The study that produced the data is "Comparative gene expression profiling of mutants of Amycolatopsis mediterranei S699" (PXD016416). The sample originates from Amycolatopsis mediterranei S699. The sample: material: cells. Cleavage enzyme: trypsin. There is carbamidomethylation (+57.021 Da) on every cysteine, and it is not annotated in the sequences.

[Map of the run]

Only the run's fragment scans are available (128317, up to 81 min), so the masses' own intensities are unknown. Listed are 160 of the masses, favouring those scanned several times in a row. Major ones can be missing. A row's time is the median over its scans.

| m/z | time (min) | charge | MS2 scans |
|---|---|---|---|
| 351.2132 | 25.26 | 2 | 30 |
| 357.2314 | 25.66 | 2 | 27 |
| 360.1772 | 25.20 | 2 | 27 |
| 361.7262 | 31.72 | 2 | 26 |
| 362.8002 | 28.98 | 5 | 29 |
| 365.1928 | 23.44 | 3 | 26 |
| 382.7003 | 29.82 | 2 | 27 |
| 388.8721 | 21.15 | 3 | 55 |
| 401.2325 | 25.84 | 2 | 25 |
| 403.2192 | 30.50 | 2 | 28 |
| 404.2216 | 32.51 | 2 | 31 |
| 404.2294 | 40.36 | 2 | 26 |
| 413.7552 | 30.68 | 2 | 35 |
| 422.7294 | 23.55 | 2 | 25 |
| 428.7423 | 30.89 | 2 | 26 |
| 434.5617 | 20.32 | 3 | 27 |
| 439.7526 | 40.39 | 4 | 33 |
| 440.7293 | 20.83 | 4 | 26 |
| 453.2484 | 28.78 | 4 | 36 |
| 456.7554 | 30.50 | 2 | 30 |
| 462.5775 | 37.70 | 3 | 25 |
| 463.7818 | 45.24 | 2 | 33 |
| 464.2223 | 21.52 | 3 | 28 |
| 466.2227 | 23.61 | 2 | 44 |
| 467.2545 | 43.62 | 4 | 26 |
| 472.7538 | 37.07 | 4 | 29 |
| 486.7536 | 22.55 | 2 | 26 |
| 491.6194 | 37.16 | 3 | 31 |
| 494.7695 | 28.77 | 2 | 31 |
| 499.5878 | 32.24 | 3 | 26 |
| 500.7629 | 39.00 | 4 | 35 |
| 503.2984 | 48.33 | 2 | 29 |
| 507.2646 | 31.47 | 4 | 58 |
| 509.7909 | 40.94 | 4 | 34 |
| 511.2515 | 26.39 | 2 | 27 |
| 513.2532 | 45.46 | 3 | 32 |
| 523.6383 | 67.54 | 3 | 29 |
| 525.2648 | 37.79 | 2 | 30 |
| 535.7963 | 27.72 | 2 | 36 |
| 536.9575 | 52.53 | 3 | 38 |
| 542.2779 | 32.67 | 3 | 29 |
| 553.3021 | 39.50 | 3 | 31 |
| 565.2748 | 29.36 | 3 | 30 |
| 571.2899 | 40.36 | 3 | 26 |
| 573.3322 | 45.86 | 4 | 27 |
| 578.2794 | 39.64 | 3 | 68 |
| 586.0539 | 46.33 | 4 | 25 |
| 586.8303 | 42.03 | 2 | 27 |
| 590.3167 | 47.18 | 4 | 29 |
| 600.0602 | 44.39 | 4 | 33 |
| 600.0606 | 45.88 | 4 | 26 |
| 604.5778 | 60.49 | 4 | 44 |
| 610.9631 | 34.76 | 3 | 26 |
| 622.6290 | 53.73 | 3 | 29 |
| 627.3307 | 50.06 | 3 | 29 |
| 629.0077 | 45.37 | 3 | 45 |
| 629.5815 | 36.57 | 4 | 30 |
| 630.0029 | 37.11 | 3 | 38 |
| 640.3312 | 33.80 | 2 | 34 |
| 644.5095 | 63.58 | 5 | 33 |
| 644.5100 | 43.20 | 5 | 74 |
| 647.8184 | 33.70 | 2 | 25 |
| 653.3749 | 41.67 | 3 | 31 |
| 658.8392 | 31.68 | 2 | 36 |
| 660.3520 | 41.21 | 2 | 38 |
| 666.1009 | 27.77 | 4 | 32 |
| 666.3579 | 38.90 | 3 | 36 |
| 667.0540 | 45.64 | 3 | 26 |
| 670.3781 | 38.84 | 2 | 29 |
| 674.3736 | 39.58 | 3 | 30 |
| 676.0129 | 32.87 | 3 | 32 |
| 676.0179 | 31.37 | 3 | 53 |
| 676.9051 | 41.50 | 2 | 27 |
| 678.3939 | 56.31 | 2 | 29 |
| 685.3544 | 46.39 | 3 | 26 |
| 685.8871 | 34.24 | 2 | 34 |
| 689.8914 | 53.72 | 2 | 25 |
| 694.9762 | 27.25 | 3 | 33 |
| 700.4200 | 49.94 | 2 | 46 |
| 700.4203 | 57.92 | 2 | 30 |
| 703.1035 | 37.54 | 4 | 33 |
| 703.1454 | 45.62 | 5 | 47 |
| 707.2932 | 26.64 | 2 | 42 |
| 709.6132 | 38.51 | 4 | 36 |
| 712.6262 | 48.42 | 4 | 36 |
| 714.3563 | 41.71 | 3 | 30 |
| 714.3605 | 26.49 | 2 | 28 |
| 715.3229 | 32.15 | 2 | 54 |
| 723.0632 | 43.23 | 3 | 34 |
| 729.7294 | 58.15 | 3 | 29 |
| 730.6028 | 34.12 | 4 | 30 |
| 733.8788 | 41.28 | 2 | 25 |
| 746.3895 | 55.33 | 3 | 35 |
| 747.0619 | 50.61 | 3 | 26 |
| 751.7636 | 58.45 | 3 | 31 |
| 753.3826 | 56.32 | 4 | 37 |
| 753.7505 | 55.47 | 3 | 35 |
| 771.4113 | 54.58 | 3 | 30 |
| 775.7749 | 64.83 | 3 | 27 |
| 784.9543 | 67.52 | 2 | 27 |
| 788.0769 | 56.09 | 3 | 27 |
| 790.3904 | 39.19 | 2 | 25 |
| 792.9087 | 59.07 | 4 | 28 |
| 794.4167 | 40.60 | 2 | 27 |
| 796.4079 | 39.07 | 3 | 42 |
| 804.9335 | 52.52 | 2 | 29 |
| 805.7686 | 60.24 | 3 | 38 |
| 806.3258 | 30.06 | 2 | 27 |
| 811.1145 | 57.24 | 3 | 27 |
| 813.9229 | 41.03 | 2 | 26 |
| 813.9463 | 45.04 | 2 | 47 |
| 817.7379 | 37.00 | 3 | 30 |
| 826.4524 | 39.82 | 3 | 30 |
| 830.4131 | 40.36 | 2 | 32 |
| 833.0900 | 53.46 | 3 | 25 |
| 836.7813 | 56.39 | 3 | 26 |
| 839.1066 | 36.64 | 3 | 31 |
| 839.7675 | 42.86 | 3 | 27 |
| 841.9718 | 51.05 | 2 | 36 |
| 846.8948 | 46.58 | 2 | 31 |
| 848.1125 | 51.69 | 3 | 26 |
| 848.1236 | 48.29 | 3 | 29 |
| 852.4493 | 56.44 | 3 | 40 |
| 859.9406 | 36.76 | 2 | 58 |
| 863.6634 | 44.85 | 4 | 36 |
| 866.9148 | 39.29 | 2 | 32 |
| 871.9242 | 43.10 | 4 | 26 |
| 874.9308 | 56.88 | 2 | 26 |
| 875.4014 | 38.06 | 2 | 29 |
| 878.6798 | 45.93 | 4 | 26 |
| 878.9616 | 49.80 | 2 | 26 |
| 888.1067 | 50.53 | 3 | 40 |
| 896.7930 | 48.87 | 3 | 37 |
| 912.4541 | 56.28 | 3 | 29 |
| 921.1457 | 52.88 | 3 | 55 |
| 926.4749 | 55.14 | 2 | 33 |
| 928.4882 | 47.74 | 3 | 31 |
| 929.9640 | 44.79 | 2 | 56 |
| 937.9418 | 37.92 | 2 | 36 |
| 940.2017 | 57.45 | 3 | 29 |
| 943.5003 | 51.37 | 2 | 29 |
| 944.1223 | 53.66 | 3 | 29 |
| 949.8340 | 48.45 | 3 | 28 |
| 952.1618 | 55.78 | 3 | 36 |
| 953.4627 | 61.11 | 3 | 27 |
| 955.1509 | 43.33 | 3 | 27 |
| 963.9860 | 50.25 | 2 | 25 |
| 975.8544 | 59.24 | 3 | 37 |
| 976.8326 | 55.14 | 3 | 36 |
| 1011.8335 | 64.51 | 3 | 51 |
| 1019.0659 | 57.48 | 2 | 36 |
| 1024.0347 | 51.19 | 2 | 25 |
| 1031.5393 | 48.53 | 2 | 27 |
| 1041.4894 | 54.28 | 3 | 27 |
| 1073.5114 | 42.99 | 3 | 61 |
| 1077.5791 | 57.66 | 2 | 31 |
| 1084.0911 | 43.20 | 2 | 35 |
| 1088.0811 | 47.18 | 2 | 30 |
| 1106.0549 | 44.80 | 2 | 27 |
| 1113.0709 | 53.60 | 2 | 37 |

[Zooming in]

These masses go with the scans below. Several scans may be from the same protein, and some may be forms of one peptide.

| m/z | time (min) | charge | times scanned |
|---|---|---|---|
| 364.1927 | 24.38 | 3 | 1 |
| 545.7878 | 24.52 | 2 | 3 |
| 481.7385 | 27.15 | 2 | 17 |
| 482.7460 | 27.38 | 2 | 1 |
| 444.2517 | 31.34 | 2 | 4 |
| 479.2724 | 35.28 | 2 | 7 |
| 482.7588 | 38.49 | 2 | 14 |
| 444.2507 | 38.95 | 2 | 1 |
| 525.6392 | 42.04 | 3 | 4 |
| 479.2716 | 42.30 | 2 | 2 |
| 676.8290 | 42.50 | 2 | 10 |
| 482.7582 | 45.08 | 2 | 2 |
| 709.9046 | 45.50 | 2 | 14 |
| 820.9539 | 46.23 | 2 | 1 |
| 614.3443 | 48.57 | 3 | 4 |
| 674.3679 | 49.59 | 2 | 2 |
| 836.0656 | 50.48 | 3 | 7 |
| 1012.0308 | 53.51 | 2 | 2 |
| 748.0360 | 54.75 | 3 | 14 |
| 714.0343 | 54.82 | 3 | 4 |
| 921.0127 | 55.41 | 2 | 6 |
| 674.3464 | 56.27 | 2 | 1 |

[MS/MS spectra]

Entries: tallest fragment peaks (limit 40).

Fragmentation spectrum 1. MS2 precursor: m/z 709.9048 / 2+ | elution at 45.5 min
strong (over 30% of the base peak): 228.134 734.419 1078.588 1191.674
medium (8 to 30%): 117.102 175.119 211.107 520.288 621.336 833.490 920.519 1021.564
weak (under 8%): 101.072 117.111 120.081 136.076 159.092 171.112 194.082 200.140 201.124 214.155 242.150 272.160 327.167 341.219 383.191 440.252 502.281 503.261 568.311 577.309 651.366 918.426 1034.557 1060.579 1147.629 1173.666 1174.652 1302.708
Peak identities:
| m/z | ion |
|---|---|
| 175.119 | y1 |
| 520.288 | y4 |
| 621.336 | y5 |
| 734.419 | y6 |
| 833.490 | y7 |
| 920.519 | y8 |
| 1021.564 | y9 |
| 1078.588 | y10 |
| 1191.674 | y11 |
| 228.134 | b2 |
| 341.219 | b3 |
| 502.281 | y4-H2O |
| 503.261 | y4-NH3 |
| 1060.579 | y10-H2O |
| 1173.666 | y11-H2O |
| 1174.652 | y11-NH3 |
| 1302.708 | y12-NH3 |
| 651.366 | y12-H2O²⁺ |
| 211.107 | b2-NH3 |
| 568.311 | b6-H2O |
| 200.140 | a2 |
| 171.112 | internal IG |
| 214.155 | internal QI-CO |
| 242.150 | internal QI |
| 272.160 | internal IGT |
| 101.072 | Imm-Q |
| 120.081 | Imm-F |
Call: VQIGTSVLTPTFR
Estimated confidence: near certain

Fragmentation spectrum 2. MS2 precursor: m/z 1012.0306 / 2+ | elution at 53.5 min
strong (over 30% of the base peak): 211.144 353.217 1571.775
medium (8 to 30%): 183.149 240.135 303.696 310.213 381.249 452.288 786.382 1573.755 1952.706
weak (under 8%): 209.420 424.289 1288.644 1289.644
Peak identities:
| m/z | ion |
|---|---|
| 1288.644 | y11 |
| 1571.775 | y14 |
| 786.382 | y14²⁺ |
| 240.135 | b3 |
| 353.217 | b4 |
| 452.288 | b5 |
| 424.289 | a5 |
| 183.149 | internal PL-CO |
| 211.144 | internal PL |
| 310.213 | internal PLV |
| 381.249 | internal APLV |
| 1289.644 | y11 M+1 |
Call: AAPLVPADGEIEEALWVSR
Estimated confidence: toss-up

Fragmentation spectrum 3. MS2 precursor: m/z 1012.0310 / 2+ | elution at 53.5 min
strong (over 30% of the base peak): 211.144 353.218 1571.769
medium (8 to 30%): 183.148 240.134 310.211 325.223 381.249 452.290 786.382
Peak identities:
| m/z | ion |
|---|---|
| 1571.769 | y14 |
| 786.382 | y14²⁺ |
| 240.134 | b3 |
| 353.218 | b4 |
| 452.290 | b5 |
| 325.223 | a4 |
| 183.148 | internal PL-CO |
| 211.144 | internal PL |
| 310.211 | internal PLV |
| 381.249 | internal APLV |
Call: AAPLVPADGEIEEALWVSR
Estimated confidence: toss-up

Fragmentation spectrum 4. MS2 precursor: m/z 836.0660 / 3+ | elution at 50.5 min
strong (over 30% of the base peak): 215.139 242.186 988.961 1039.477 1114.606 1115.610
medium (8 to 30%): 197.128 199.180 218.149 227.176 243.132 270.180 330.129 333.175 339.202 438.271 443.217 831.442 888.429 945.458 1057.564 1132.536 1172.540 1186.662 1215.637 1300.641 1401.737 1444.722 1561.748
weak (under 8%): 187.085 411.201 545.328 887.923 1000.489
Peak identities:
| m/z | ion |
|---|---|
| 218.149 | y2 |
| 333.175 | y3 |
| 545.328 | y5 |
| 1000.489 | y8 |
| 1172.540 | y10 |
| 1300.641 | y11 |
| 1561.748 | y13 |
| 887.923 | y15²⁺ |
| 945.458 | y16²⁺ |
| 988.961 | y17²⁺ |
| 1039.477 | y18²⁺ |
| 1132.536 | y19²⁺ |
| 243.132 | b2 |
| 411.201 | b3-H2O |
| 215.139 | a2 |
| 888.429 | y15²⁺ M+1 |
Call: ELWTSDNVNFKGDYYELVDAK
Estimated confidence: near certain

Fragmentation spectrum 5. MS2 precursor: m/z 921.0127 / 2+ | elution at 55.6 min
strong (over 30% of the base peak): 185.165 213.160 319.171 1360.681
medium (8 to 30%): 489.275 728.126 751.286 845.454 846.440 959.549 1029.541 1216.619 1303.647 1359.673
Peak identities:
| m/z | ion |
|---|---|
| 319.171 | y3 |
| 489.275 | y5 |
| 845.454 | y8 |
| 1359.673 | y14 |
| 213.160 | b2 |
| 185.165 | a2 |
Call: VILGVGSGEALNEIAVSGR
Estimated confidence: very likely

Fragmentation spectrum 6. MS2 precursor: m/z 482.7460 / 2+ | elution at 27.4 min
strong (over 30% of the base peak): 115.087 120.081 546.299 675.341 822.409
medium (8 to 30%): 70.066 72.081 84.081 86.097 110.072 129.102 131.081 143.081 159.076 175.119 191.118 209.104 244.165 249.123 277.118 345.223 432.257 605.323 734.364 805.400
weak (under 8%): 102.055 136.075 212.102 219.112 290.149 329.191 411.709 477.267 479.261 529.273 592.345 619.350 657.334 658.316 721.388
Peak identities:
| m/z | ion |
|---|---|
| 175.119 | y1 |
| 345.223 | y3 |
| 432.257 | y4 |
| 546.299 | y5 |
| 675.341 | y6 |
| 822.409 | y7 |
| 411.709 | y7²⁺ |
| 143.081 | b2 |
| 290.149 | b3 |
| 529.273 | y5-NH3 |
| 657.334 | y6-H2O |
| 658.316 | y6-NH3 |
| 115.087 | a2 |
| 131.081 | internal SA-CO |
| 159.076 | internal SA |
| 191.118 | internal AF-CO |
| 219.112 | internal AF |
| 249.123 | internal FE-CO |
| 277.118 | internal FE |
| 72.081 | Imm-V |
| 102.055 | Imm-E |
| 120.081 | Imm-F |
Call: AAFENSAVR
Estimated confidence: near certain

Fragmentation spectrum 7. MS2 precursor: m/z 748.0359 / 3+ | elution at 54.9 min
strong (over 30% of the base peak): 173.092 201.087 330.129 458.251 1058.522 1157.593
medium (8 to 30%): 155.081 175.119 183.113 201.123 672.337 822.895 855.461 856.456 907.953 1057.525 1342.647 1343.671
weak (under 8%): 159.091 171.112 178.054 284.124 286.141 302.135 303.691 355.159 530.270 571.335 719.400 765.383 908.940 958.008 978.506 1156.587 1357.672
Peak identities:
| m/z | ion |
|---|---|
| 175.119 | y1 |
| 458.251 | y3 |
| 571.335 | y4 |
| 855.461 | y6 |
| 1057.525 | y8 |
| 1156.587 | y9 |
| 201.087 | b2 |
| 330.129 | b3 |
| 173.092 | a2 |
| 302.135 | a3 |
| 171.112 | internal GL |
| 286.141 | internal EVG |
| 159.091 | Imm-W |
Call: AEEVGLDSVWVSDHFLPWR
Estimated confidence: near certain

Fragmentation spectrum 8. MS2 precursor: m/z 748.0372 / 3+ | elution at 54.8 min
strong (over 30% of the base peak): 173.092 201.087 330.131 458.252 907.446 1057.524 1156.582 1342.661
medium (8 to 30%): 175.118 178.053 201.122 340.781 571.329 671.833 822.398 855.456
The same precursor as scan 7 and at about the same time. Shared peaks include scan 7's b2, b3, y1, y3, y4, y6, y8 and y9.
Peak identities:
| m/z | ion |
|---|---|
| 175.118 | y1 |
| 458.252 | y3 |
| 571.329 | y4 |
| 855.456 | y6 |
| 1057.524 | y8 |
| 1156.582 | y9 |
| 1342.661 | y10 |
| 671.833 | y10²⁺ |
| 822.398 | y13²⁺ |
| 907.446 | y15²⁺ |
| 201.087 | b2 |
| 330.131 | b3 |
| 173.092 | a2 |
Call: AEEVGLDSVWVSDHFLPWR
Estimated confidence: near certain

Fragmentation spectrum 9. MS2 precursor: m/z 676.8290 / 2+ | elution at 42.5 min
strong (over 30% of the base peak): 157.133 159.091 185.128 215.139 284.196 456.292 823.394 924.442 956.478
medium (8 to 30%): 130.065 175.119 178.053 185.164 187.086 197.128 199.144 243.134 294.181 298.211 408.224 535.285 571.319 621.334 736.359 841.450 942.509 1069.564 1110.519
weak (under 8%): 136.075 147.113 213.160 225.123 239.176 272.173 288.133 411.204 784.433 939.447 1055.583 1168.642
Relative to scan 4, this peptide measures about 1153.53 Da lighter. The peaks in common include scan 4's b2. Moved by the same mass: scan 4's y11 to 147.113 (y1 here), y13 to 408.224 (y3 here).
Peak identities:
| m/z | ion |
|---|---|
| 147.113 | y1 |
| 294.181 | y2 |
| 408.224 | y3 |
| 621.334 | y5 |
| 736.359 | y6 |
| 823.394 | y7 |
| 924.442 | y8 |
| 1110.519 | y9 |
| 243.134 | b2 |
| 225.123 | b2-H2O |
| 411.204 | b3-H2O |
| 215.139 | a2 |
| 159.091 | Imm-W |
Call: ELWTSDNVNFK
Estimated confidence: near certain
Apparently also in the isolation window: AIVIDGNVDPALR (2+, m/z 676.88): y1 175.119, b2 185.128, b3 284.196, y4 456.292, y5 571.319, y7 784.433, y8 841.450, y9 956.478, y10 1069.564

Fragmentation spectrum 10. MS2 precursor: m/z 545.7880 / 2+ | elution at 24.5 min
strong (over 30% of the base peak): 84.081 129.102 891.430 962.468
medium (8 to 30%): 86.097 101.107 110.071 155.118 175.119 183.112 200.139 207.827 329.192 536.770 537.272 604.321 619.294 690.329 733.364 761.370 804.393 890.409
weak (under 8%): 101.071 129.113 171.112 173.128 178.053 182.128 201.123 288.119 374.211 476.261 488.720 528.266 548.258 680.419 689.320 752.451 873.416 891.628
Peak identities:
| m/z | ion |
|---|---|
| 175.119 | y1 |
| 329.192 | y3 |
| 476.261 | y4 |
| 604.321 | y5 |
| 733.364 | y6 |
| 804.393 | y7 |
| 891.430 | y8 |
| 962.468 | y9 |
| 200.139 | b2 |
| 873.416 | y8-H2O |
| 182.128 | b2-H2O |
| 183.112 | b2-NH3 |
| 101.107 | a1 |
| 537.272 | p-NH3²⁺ |
| 288.119 | internal SAE |
| 84.081 | Imm-K-NH3 |
| 101.071 | Imm-Q |
| 129.113 | Imm-R |
Call: KASAEQFGPR
Estimated confidence: near certain

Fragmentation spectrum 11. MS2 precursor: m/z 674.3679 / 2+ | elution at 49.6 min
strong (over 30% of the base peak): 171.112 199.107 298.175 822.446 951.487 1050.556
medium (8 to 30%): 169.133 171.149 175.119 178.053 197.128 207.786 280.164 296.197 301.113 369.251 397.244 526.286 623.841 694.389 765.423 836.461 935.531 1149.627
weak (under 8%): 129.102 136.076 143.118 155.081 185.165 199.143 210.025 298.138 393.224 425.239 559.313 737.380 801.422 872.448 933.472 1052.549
Peak identities:
| m/z | ion |
|---|---|
| 175.119 | y1 |
| 393.224 | y3 |
| 694.389 | y6 |
| 765.423 | y7 |
| 822.446 | y8 |
| 951.487 | y9 |
| 1050.556 | y10 |
| 1149.627 | y11 |
| 623.841 | y12²⁺ |
| 199.107 | b2 |
| 298.175 | b3 |
| 397.244 | b4 |
| 526.286 | b5 |
| 933.472 | y9-H2O |
| 280.164 | b3-H2O |
| 171.112 | a2 |
| 369.251 | a4 |
| 169.133 | internal PV-CO |
| 171.149 | internal VV-CO |
| 197.128 | internal PV |
| 199.143 | internal VV |
| 296.197 | internal PVV |
| 425.239 | internal PVVE |
Call: TPVVEGASTLAFR
Estimated confidence: near certain

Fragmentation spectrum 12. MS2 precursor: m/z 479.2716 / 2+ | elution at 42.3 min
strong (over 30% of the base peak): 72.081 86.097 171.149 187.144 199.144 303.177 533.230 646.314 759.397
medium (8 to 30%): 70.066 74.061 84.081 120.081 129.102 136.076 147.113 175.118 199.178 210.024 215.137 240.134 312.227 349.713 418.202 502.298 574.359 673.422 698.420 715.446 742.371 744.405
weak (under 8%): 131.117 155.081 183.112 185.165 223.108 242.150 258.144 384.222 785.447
Peak identities:
| m/z | ion |
|---|---|
| 175.118 | y1 |
| 303.177 | y3 |
| 418.202 | y4 |
| 533.230 | y5 |
| 646.314 | y6 |
| 759.397 | y7 |
| 199.144 | b2 |
| 312.227 | b3 |
| 742.371 | y7-NH3 |
| 171.149 | a2 |
| 72.081 | Imm-V |
| 86.097 | Imm-L/I |
Call: VVLLDDAGR
Estimated confidence: near certain

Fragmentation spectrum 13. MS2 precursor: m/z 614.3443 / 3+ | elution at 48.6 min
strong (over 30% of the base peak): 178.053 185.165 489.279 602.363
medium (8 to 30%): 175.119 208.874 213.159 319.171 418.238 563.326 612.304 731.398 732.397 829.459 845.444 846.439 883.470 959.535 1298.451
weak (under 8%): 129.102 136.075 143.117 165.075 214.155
The same neutral mass as scan 5, in a different charge state, but 7 min earlier. Recurring here: that scan's b2, y3, y5 and y8.
Peak identities:
| m/z | ion |
|---|---|
| 175.119 | y1 |
| 319.171 | y3 |
| 418.238 | y4 |
| 489.279 | y5 |
| 602.363 | y6 |
| 731.398 | y7 |
| 845.444 | y8 |
| 213.159 | b2 |
| 185.165 | a2 |
Call: VILGVGSGEALNEIAVSGR
Estimated confidence: very likely

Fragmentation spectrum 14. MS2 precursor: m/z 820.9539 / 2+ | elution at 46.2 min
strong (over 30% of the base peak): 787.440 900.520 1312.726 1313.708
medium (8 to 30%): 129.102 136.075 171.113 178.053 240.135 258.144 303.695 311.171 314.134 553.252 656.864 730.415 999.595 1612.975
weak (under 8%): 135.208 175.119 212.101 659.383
Peak identities:
| m/z | ion |
|---|---|
| 175.119 | y1 |
| 659.383 | y6 |
| 730.415 | y7 |
| 787.440 | y8 |
| 900.520 | y9 |
| 999.595 | y10 |
| 1312.726 | y13 |
| 656.864 | y13²⁺ |
| 171.113 | b2 |
| 258.144 | b3 |
| 240.135 | b3-H2O |
| 311.171 | b4-H2O |
| 314.134 | internal PDT |
Call: VASAPDTVLGAALQTAR
Estimated confidence: near certain

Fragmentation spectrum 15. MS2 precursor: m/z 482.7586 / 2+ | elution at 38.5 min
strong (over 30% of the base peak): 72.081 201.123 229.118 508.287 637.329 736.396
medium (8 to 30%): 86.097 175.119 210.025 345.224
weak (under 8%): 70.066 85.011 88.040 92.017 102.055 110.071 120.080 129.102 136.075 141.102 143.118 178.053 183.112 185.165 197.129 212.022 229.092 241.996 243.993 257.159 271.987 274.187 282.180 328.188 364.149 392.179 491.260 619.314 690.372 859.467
Peak identities:
| m/z | ion |
|---|---|
| 175.119 | y1 |
| 274.187 | y2 |
| 345.224 | y3 |
| 508.287 | y4 |
| 637.329 | y5 |
| 736.396 | y6 |
| 229.118 | b2 |
| 328.188 | b3 |
| 257.159 | y2-NH3 |
| 491.260 | y4-NH3 |
| 619.314 | y5-H2O |
| 88.040 | a1 |
| 201.123 | a2 |
| 364.149 | internal EYA |
| 392.179 | internal VEY |
| 72.081 | Imm-V |
| 86.097 | Imm-L/I |
| 102.055 | Imm-E |
| 136.075 | Imm-Y |
Call: DLVEYAVR
Estimated confidence: near certain

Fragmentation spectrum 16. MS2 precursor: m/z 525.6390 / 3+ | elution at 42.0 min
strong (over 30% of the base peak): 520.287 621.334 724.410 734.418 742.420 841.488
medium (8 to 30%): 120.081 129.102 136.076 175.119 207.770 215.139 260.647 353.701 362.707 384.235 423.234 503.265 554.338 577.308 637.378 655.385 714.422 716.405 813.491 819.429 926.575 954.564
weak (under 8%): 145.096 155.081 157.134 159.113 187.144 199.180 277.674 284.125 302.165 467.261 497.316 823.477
Against scan 1, the neutral mass is about 156.10 Da heavier. Shared peaks include scan 1's y1, y4, y5 and y6. Shifted by that mass: scan 1's b2 to 384.235 (b3 here), b3 to 497.316 (b4 here).
Peak identities:
| m/z | ion |
|---|---|
| 175.119 | y1 |
| 423.234 | y3 |
| 520.287 | y4 |
| 260.647 | y4²⁺ |
| 621.334 | y5 |
| 734.418 | y6 |
| 384.235 | b3 |
| 497.316 | b4 |
| 554.338 | b5 |
| 277.674 | b5²⁺ |
| 655.385 | b6 |
| 742.420 | b7 |
| 841.488 | b8 |
| 954.564 | b9 |
| 503.265 | y4-NH3 |
| 302.165 | y5-H2O²⁺ |
| 716.405 | y6-H2O |
| 120.081 | b2-NH3²⁺ |
| 637.378 | b6-H2O |
| 724.410 | b7-H2O |
| 362.707 | b7-H2O²⁺ |
| 823.477 | b8-H2O |
| 714.422 | a7 |
| 813.491 | a8 |
| 926.575 | a9 |
| 187.144 | internal LT-CO |
| 215.139 | internal LT |
Call: RVQIGTSVLTPTFR
Estimated confidence: near certain

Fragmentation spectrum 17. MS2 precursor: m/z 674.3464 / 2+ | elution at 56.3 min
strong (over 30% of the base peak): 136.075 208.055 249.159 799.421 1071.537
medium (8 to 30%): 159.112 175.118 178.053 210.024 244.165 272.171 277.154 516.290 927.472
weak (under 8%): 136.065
Peak identities:
| m/z | ion |
|---|---|
| 175.118 | y1 |
| 272.171 | y2 |
| 516.290 | y4 |
| 799.421 | y6 |
| 927.472 | y7 |
| 1071.537 | y9 |
| 277.154 | b2 |
| 249.159 | a2 |
| 136.075 | Imm-Y |
Call: YLGSQPWPFPR
Estimated confidence: near certain

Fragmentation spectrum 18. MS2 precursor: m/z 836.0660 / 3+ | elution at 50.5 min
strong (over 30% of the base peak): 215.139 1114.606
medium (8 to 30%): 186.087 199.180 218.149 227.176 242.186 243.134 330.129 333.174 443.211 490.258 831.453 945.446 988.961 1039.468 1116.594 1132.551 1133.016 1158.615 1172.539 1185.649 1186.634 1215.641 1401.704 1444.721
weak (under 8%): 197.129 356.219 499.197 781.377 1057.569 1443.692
The same precursor as scan 4 and at about the same time. Recurring here: that scan's b2, y2, y3, y10 and y17²⁺.
Peak identities:
| m/z | ion |
|---|---|
| 218.149 | y2 |
| 333.174 | y3 |
| 1172.539 | y10 |
| 781.377 | y13²⁺ |
| 988.961 | y17²⁺ |
| 243.134 | b2 |
| 945.446 | b8 |
| 215.139 | a2 |
Call: ELWTSDNVNFKGDYYELVDAK
Estimated confidence: very likely
Apparently also in the isolation window: IIEEAPSVLLDDVTR (2+, m/z 835.45): b2 227.176, b3 356.219, y4 490.258, y7 831.453, y10 1114.606, y11 1185.649

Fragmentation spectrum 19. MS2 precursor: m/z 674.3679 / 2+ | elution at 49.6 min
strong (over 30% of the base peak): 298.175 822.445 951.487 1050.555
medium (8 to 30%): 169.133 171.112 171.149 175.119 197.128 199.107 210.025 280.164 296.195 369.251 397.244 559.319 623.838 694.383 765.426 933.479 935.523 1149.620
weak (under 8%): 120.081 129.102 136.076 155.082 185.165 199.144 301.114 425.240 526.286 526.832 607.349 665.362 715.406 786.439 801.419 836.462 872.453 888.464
Same precursor as scan 11 and at about the same time. The peaks in common include that scan's y1, y6, y7, y8, y9, y10, y11 and y12²⁺.
Peak identities:
| m/z | ion |
|---|---|
| 175.119 | y1 |
| 607.349 | y5 |
| 694.383 | y6 |
| 765.426 | y7 |
| 822.445 | y8 |
| 951.487 | y9 |
| 1050.555 | y10 |
| 1149.620 | y11 |
| 623.838 | y12²⁺ |
| 199.107 | b2 |
| 298.175 | b3 |
| 397.244 | b4 |
| 526.286 | b5 |
| 933.479 | y9-H2O |
| 280.164 | b3-H2O |
| 171.112 | a2 |
| 369.251 | a4 |
| 665.362 | p-H2O²⁺ |
| 169.133 | internal PV-CO |
| 171.149 | internal VV-CO |
| 197.128 | internal PV |
| 199.144 | internal VV |
| 296.195 | internal PVV |
| 425.240 | internal PVVE |
| 120.081 | Imm-F |
Call: TPVVEGASTLAFR
Estimated confidence: near certain

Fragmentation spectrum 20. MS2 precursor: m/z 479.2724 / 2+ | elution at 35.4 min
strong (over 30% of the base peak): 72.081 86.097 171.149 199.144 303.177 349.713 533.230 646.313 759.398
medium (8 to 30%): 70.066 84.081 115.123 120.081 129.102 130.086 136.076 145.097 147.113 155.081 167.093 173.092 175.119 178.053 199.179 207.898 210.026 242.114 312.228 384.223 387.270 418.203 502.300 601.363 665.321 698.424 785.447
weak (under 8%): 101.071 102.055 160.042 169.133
Same precursor as scan 12, but 7 min earlier. Shared peaks include scan 12's b2, b3, y1, y3, y4, y5, y6 and y7.
Peak identities:
| m/z | ion |
|---|---|
| 175.119 | y1 |
| 303.177 | y3 |
| 418.203 | y4 |
| 533.230 | y5 |
| 646.313 | y6 |
| 759.398 | y7 |
| 199.144 | b2 |
| 312.228 | b3 |
| 171.149 | a2 |
| 72.081 | Imm-V |
| 86.097 | Imm-L/I |
Call: VVLLDDAGR
Estimated confidence: near certain

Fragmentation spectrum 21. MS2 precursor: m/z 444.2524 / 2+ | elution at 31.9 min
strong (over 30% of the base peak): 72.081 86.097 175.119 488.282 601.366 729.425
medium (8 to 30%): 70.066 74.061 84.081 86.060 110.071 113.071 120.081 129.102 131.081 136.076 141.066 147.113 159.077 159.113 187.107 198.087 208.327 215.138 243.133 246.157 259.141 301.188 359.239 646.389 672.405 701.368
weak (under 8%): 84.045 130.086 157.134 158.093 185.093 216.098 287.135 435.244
Peak identities:
| m/z | ion |
|---|---|
| 175.119 | y1 |
| 246.157 | y2 |
| 359.239 | y3 |
| 488.282 | y4 |
| 601.366 | y5 |
| 301.188 | y5²⁺ |
| 672.405 | y6 |
| 729.425 | y7 |
| 159.077 | b2 |
| 216.098 | b3 |
| 287.135 | b4 |
| 158.093 | y1-NH3 |
| 141.066 | b2-H2O |
| 198.087 | b3-H2O |
| 131.081 | a2 |
| 259.141 | a4 |
| 435.244 | p-H2O²⁺ |
| 215.138 | internal LE-CO |
| 243.133 | internal LE |
| 74.061 | Imm-T |
| 84.045 | Imm-E-H2O |
| 86.097 | Imm-L/I |
Call: GTGALELAR
Estimated confidence: near certain

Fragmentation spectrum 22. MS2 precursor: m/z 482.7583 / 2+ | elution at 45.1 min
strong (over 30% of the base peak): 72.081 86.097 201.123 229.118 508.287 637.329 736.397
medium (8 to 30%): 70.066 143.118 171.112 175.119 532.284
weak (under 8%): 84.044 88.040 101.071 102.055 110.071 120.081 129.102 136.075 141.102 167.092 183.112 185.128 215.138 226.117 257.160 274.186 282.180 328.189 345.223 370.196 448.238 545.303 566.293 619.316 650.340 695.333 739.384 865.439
Same precursor as scan 15, but 7 min later. The peaks in common include that scan's b2, b3, y1, y2, y3, y4, y5 and y6.
Peak identities:
| m/z | ion |
|---|---|
| 175.119 | y1 |
| 274.186 | y2 |
| 345.223 | y3 |
| 508.287 | y4 |
| 637.329 | y5 |
| 736.397 | y6 |
| 229.118 | b2 |
| 328.189 | b3 |
| 257.160 | y2-NH3 |
| 619.316 | y5-H2O |
| 88.040 | a1 |
| 201.123 | a2 |
| 143.118 | internal AV-CO |
| 171.112 | internal AV |
| 72.081 | Imm-V |
| 84.044 | Imm-E-H2O |
| 86.097 | Imm-L/I |
| 102.055 | Imm-E |
| 136.075 | Imm-Y |
Call: DLVEYAVR
Estimated confidence: near certain

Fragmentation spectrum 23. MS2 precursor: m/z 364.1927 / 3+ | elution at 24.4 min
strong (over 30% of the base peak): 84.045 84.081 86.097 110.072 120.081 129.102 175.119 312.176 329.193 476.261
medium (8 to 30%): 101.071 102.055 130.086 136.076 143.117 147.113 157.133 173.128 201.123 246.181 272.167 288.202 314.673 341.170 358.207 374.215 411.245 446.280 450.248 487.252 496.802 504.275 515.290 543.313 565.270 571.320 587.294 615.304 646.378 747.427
Same neutral mass as scan 10, at another charge and at about the same time. Shared peaks include scan 10's y1, y3 and y4.
Peak identities:
| m/z | ion |
|---|---|
| 175.119 | y1 |
| 329.193 | y3 |
| 476.261 | y4 |
| 358.207 | b4 |
| 487.252 | b5 |
| 615.304 | b6 |
| 587.294 | y5-NH3 |
| 84.045 | Imm-E-H2O |
| 84.081 | Imm-K-NH3 |
| 101.071 | Imm-Q |
| 102.055 | Imm-E |
| 120.081 | Imm-F |
Call: KASAEQFGPR
Estimated confidence: near certain

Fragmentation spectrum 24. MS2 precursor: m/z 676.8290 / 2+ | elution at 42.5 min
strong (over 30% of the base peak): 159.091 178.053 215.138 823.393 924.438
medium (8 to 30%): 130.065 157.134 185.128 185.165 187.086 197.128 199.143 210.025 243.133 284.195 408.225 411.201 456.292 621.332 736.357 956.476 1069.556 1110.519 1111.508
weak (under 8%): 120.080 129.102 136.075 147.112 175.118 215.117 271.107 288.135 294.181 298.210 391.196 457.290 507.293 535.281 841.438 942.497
Same precursor as scan 9 and at about the same time. Recurring here: that scan's y1, y2, y3, y5, y6, y7, y8 and y9.
Peak identities:
| m/z | ion |
|---|---|
| 147.112 | y1 |
| 294.181 | y2 |
| 408.225 | y3 |
| 507.293 | y4 |
| 621.332 | y5 |
| 736.357 | y6 |
| 823.393 | y7 |
| 924.438 | y8 |
| 1110.519 | y9 |
| 243.133 | b2 |
| 129.102 | y1-H2O |
| 391.196 | y3-NH3 |
| 411.201 | b3-H2O |
| 215.138 | a2 |
| 288.135 | internal WT |
| 120.080 | Imm-F |
| 159.091 | Imm-W |
Call: ELWTSDNVNFK
Estimated confidence: near certain
Apparently also in the isolation window: AIVIDGNVDPALR (2+, m/z 676.88): y1 175.118, b2 185.128, b3 284.195, y4 456.292, y9 956.476, y10 1069.556

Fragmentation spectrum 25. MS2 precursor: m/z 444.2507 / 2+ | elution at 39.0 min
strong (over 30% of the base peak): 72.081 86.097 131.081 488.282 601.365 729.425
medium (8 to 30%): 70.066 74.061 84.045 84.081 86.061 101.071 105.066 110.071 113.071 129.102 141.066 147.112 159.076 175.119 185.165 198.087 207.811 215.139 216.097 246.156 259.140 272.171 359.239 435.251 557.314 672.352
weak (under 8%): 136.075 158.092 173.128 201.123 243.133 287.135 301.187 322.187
Same precursor as scan 21, but 7 min later. Shared peaks include that scan's b4, y1, y2, y3, y4, y5, y5²⁺ and y7.
Peak identities:
| m/z | ion |
|---|---|
| 175.119 | y1 |
| 246.156 | y2 |
| 359.239 | y3 |
| 488.282 | y4 |
| 601.365 | y5 |
| 301.187 | y5²⁺ |
| 729.425 | y7 |
| 159.076 | b2 |
| 216.097 | b3 |
| 287.135 | b4 |
| 158.092 | y1-NH3 |
| 141.066 | b2-H2O |
| 198.087 | b3-H2O |
| 131.081 | a2 |
| 259.140 | a4 |
| 215.139 | internal LE-CO |
| 243.133 | internal LE |
| 74.061 | Imm-T |
| 84.045 | Imm-E-H2O |
| 86.097 | Imm-L/I |
Call: GTGALELAR
Estimated confidence: near certain

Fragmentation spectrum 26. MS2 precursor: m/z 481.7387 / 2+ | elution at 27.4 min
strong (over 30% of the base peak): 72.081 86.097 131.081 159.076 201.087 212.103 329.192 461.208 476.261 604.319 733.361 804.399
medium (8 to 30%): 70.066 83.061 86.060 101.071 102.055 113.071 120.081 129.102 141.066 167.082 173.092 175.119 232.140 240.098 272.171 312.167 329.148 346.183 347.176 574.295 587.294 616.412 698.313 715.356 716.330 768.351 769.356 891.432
Relative to scan 23, the neutral mass is about 128.09 Da lighter. Shared peaks include scan 23's y1, y3 and y4.
Peak identities:
| m/z | ion |
|---|---|
| 175.119 | y1 |
| 272.171 | y2 |
| 329.192 | y3 |
| 476.261 | y4 |
| 604.319 | y5 |
| 733.361 | y6 |
| 804.399 | y7 |
| 891.432 | y8 |
| 159.076 | b2 |
| 312.167 | y3-NH3 |
| 587.294 | y5-NH3 |
| 715.356 | y6-H2O |
| 716.330 | y6-NH3 |
| 141.066 | b2-H2O |
| 212.103 | b3-H2O |
| 131.081 | a2 |
| 173.092 | internal AE-CO |
| 201.087 | internal AE |
| 329.148 | internal AEQ |
| 70.066 | Imm-P |
| 101.071 | Imm-Q |
| 102.055 | Imm-E |
| 120.081 | Imm-F |
Call: ASAEQFGPR
Estimated confidence: near certain

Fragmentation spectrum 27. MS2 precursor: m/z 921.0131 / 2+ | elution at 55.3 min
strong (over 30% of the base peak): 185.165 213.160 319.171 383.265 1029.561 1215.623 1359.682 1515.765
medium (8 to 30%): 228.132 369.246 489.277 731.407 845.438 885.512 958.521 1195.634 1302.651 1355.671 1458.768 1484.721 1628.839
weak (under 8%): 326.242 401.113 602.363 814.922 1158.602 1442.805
Same neutral mass as scan 13, at another charge, but 7 min later. Shared peaks include that scan's b2, y3, y5, y6, y7 and y8.
Peak identities:
| m/z | ion |
|---|---|
| 319.171 | y3 |
| 489.277 | y5 |
| 602.363 | y6 |
| 731.407 | y7 |
| 845.438 | y8 |
| 958.521 | y9 |
| 1029.561 | y10 |
| 1158.602 | y11 |
| 1215.623 | y12 |
| 1302.651 | y13 |
| 1359.682 | y14 |
| 1458.768 | y15 |
| 1515.765 | y16 |
| 1628.839 | y17 |
| 814.922 | y17²⁺ |
| 213.160 | b2 |
| 326.242 | b3 |
| 383.265 | b4 |
| 185.165 | a2 |
| 228.132 | internal LN |
Call: VILGVGSGEALNEIAVSGR
Estimated confidence: near certain

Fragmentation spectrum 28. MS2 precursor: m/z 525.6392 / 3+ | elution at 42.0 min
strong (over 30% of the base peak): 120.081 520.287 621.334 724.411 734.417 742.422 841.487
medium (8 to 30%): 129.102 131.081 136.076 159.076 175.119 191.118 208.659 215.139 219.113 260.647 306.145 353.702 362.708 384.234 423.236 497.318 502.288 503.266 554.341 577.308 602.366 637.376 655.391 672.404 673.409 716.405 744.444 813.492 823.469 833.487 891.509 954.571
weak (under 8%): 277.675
The same precursor as scan 16 and at about the same time. Shared peaks include scan 16's b8, b9, y1, y3, y4, y4²⁺, y5 and y6.
Peak identities:
| m/z | ion |
|---|---|
| 175.119 | y1 |
| 423.236 | y3 |
| 520.287 | y4 |
| 260.647 | y4²⁺ |
| 621.334 | y5 |
| 734.417 | y6 |
| 833.487 | y7 |
| 384.234 | b3 |
| 497.318 | b4 |
| 554.341 | b5 |
| 277.675 | b5²⁺ |
| 655.391 | b6 |
| 742.422 | b7 |
| 841.487 | b8 |
| 954.571 | b9 |
| 503.266 | y4-NH3 |
| 716.405 | y6-H2O |
| 120.081 | b2-NH3²⁺ |
| 637.376 | b6-H2O |
| 724.411 | b7-H2O |
| 362.708 | b7-H2O²⁺ |
| 813.492 | a8 |
| 131.081 | internal GT-CO |
| 159.076 | internal GT |
| 215.139 | internal LT |
Call: RVQIGTSVLTPTFR
Estimated confidence: near certain

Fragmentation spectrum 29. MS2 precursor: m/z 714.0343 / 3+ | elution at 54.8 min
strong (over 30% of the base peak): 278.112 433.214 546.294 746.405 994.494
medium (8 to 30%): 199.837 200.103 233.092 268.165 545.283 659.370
Peak identities:
| m/z | ion |
|---|---|
| 433.214 | y4 |
| 546.294 | y5 |
| 659.370 | y6 |
| 746.405 | y7 |
| 994.494 | y9 |
| 278.112 | b2 |
| 200.103 | internal AQ |
| 268.165 | internal PAV |
Call: YNPAVIAQAFATM[Oxidation]SLLSNGR
Estimated confidence: very likely

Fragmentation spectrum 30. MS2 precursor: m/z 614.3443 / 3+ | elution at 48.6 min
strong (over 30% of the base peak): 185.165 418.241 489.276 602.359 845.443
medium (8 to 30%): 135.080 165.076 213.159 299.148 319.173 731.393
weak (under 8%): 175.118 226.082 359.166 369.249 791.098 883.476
The same precursor as scan 13 and at about the same time. Recurring here: that scan's b2, y1, y3, y4, y5, y6, y7 and y8.
Peak identities:
| m/z | ion |
|---|---|
| 175.118 | y1 |
| 319.173 | y3 |
| 418.241 | y4 |
| 489.276 | y5 |
| 602.359 | y6 |
| 731.393 | y7 |
| 845.443 | y8 |
| 213.159 | b2 |
| 883.476 | b10 |
| 185.165 | a2 |
Call: VILGVGSGEALNEIAVSGR
Estimated confidence: near certain

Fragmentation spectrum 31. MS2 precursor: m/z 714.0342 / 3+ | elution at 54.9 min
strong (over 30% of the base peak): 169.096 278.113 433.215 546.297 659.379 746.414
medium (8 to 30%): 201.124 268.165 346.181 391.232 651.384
The same precursor as scan 29 and at about the same time. Recurring here: that scan's b2, y4, y5, y6 and y7.
Peak identities:
| m/z | ion |
|---|---|
| 346.181 | y3 |
| 433.215 | y4 |
| 546.297 | y5 |
| 659.379 | y6 |
| 746.414 | y7 |
| 278.113 | b2 |
| 169.096 | internal PA |
| 201.124 | internal SL |
| 268.165 | internal PAV |
Call: YNPAVIAQAFATM[Oxidation]SLLSNGR
Estimated confidence: very likely

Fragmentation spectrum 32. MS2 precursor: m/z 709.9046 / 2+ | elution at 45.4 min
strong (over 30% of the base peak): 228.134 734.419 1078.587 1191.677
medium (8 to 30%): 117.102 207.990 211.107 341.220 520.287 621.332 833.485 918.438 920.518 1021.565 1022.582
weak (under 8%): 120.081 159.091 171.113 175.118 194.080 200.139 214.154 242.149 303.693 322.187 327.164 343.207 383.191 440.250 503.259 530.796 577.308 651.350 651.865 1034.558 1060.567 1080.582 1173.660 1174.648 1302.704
The same precursor as scan 1 and at about the same time. The peaks in common include scan 1's y4, y5, y6, y7, y8, y9, y10 and y11.
Peak identities:
| m/z | ion |
|---|---|
| 175.118 | y1 |
| 322.187 | y2 |
| 520.287 | y4 |
| 621.332 | y5 |
| 734.419 | y6 |
| 833.485 | y7 |
| 920.518 | y8 |
| 1021.565 | y9 |
| 1078.587 | y10 |
| 1191.677 | y11 |
| 228.134 | b2 |
| 341.220 | b3 |
| 503.259 | y4-NH3 |
| 1060.567 | y10-H2O |
| 530.796 | y10-H2O²⁺ |
| 1173.660 | y11-H2O |
| 1174.648 | y11-NH3 |
| 1302.704 | y12-NH3 |
| 211.107 | b2-NH3 |
| 1080.582 | b11-NH3 |
| 200.139 | a2 |
| 171.113 | internal IG |
| 214.154 | internal QI-CO |
| 242.149 | internal QI |
| 120.081 | Imm-F |
Call: VQIGTSVLTPTFR
Estimated confidence: near certain

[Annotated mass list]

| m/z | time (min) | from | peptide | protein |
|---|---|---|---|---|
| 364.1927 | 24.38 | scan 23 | KASAEQFGPR | fgd |
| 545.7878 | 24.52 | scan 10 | KASAEQFGPR | fgd |
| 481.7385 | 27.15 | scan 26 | ASAEQFGPR | fgd |
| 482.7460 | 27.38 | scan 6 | AAFENSAVR | NAD(+) diphosphatase (A0A9R0NS62) |
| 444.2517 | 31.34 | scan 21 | GTGALELAR | Oxidoreductase domain-containing protein (A0A9R0UAY9) |
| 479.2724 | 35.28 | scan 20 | VVLLDDAGR | NAD(+) diphosphatase (A0A9R0NS62) |
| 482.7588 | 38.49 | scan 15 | DLVEYAVR | fgd |
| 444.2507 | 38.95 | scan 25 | GTGALELAR | Oxidoreductase domain-containing protein (A0A9R0UAY9) |
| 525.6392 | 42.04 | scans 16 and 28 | RVQIGTSVLTPTFR | fgd |
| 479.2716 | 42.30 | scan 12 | VVLLDDAGR | NAD(+) diphosphatase (A0A9R0NS62) |
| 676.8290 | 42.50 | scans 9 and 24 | ELWTSDNVNFK | fgd |
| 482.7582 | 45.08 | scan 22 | DLVEYAVR | fgd |
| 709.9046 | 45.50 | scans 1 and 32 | VQIGTSVLTPTFR | fgd |
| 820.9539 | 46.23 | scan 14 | VASAPDTVLGAALQTAR | Oxidoreductase domain-containing protein (A0A9R0UAY9) |
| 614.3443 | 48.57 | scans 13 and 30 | VILGVGSGEALNEIAVSGR | fgd |
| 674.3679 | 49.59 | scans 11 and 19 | TPVVEGASTLAFR | NAD(+) diphosphatase (A0A9R0NS62) |
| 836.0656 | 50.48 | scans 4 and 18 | ELWTSDNVNFKGDYYELVDAK | fgd |
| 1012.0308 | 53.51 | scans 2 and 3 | AAPLVPADGEIEEALWVSR (uncertain) | NAD(+) diphosphatase (A0A9R0NS62), if the peptide is right |
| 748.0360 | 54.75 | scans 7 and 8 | AEEVGLDSVWVSDHFLPWR | fgd |
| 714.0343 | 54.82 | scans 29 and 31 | YNPAVIAQAFATM[Oxidation]SLLSNGR | fgd |
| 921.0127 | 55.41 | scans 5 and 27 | VILGVGSGEALNEIAVSGR | fgd |
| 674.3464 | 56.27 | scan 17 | YLGSQPWPFPR | NAD(+) diphosphatase (A0A9R0NS62) |

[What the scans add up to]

- Scans 1, 4, 5, 7, 8, 9, 10, 13, 15, 16, 18, 22, 23, 24, 26, 27, 28, 29, 30, 31 and 32: 10 peptides of F420-dependent glucose-6-phosphate dehydrogenase (fgd, A0A9R0NWI9). These scans cover residues 7-43, 65-117 and 138-158 of its 333 residues.
- Scans 6, 11, 12, 17, 19 and 20: 4 peptides of NAD(+) diphosphatase (RAM_05850, A0A9R0NS62). These scans cover residues 40-61, 248-258 and 294-302 of its 339 residues. Scans 2 and 3 may belong here too.
- Scans 14, 21 and 25: 2 peptides of Oxidoreductase domain-containing protein (RAM_29970, A0A9R0UAY9). These scans cover residues 120-136 and 300-308 of its 366 residues.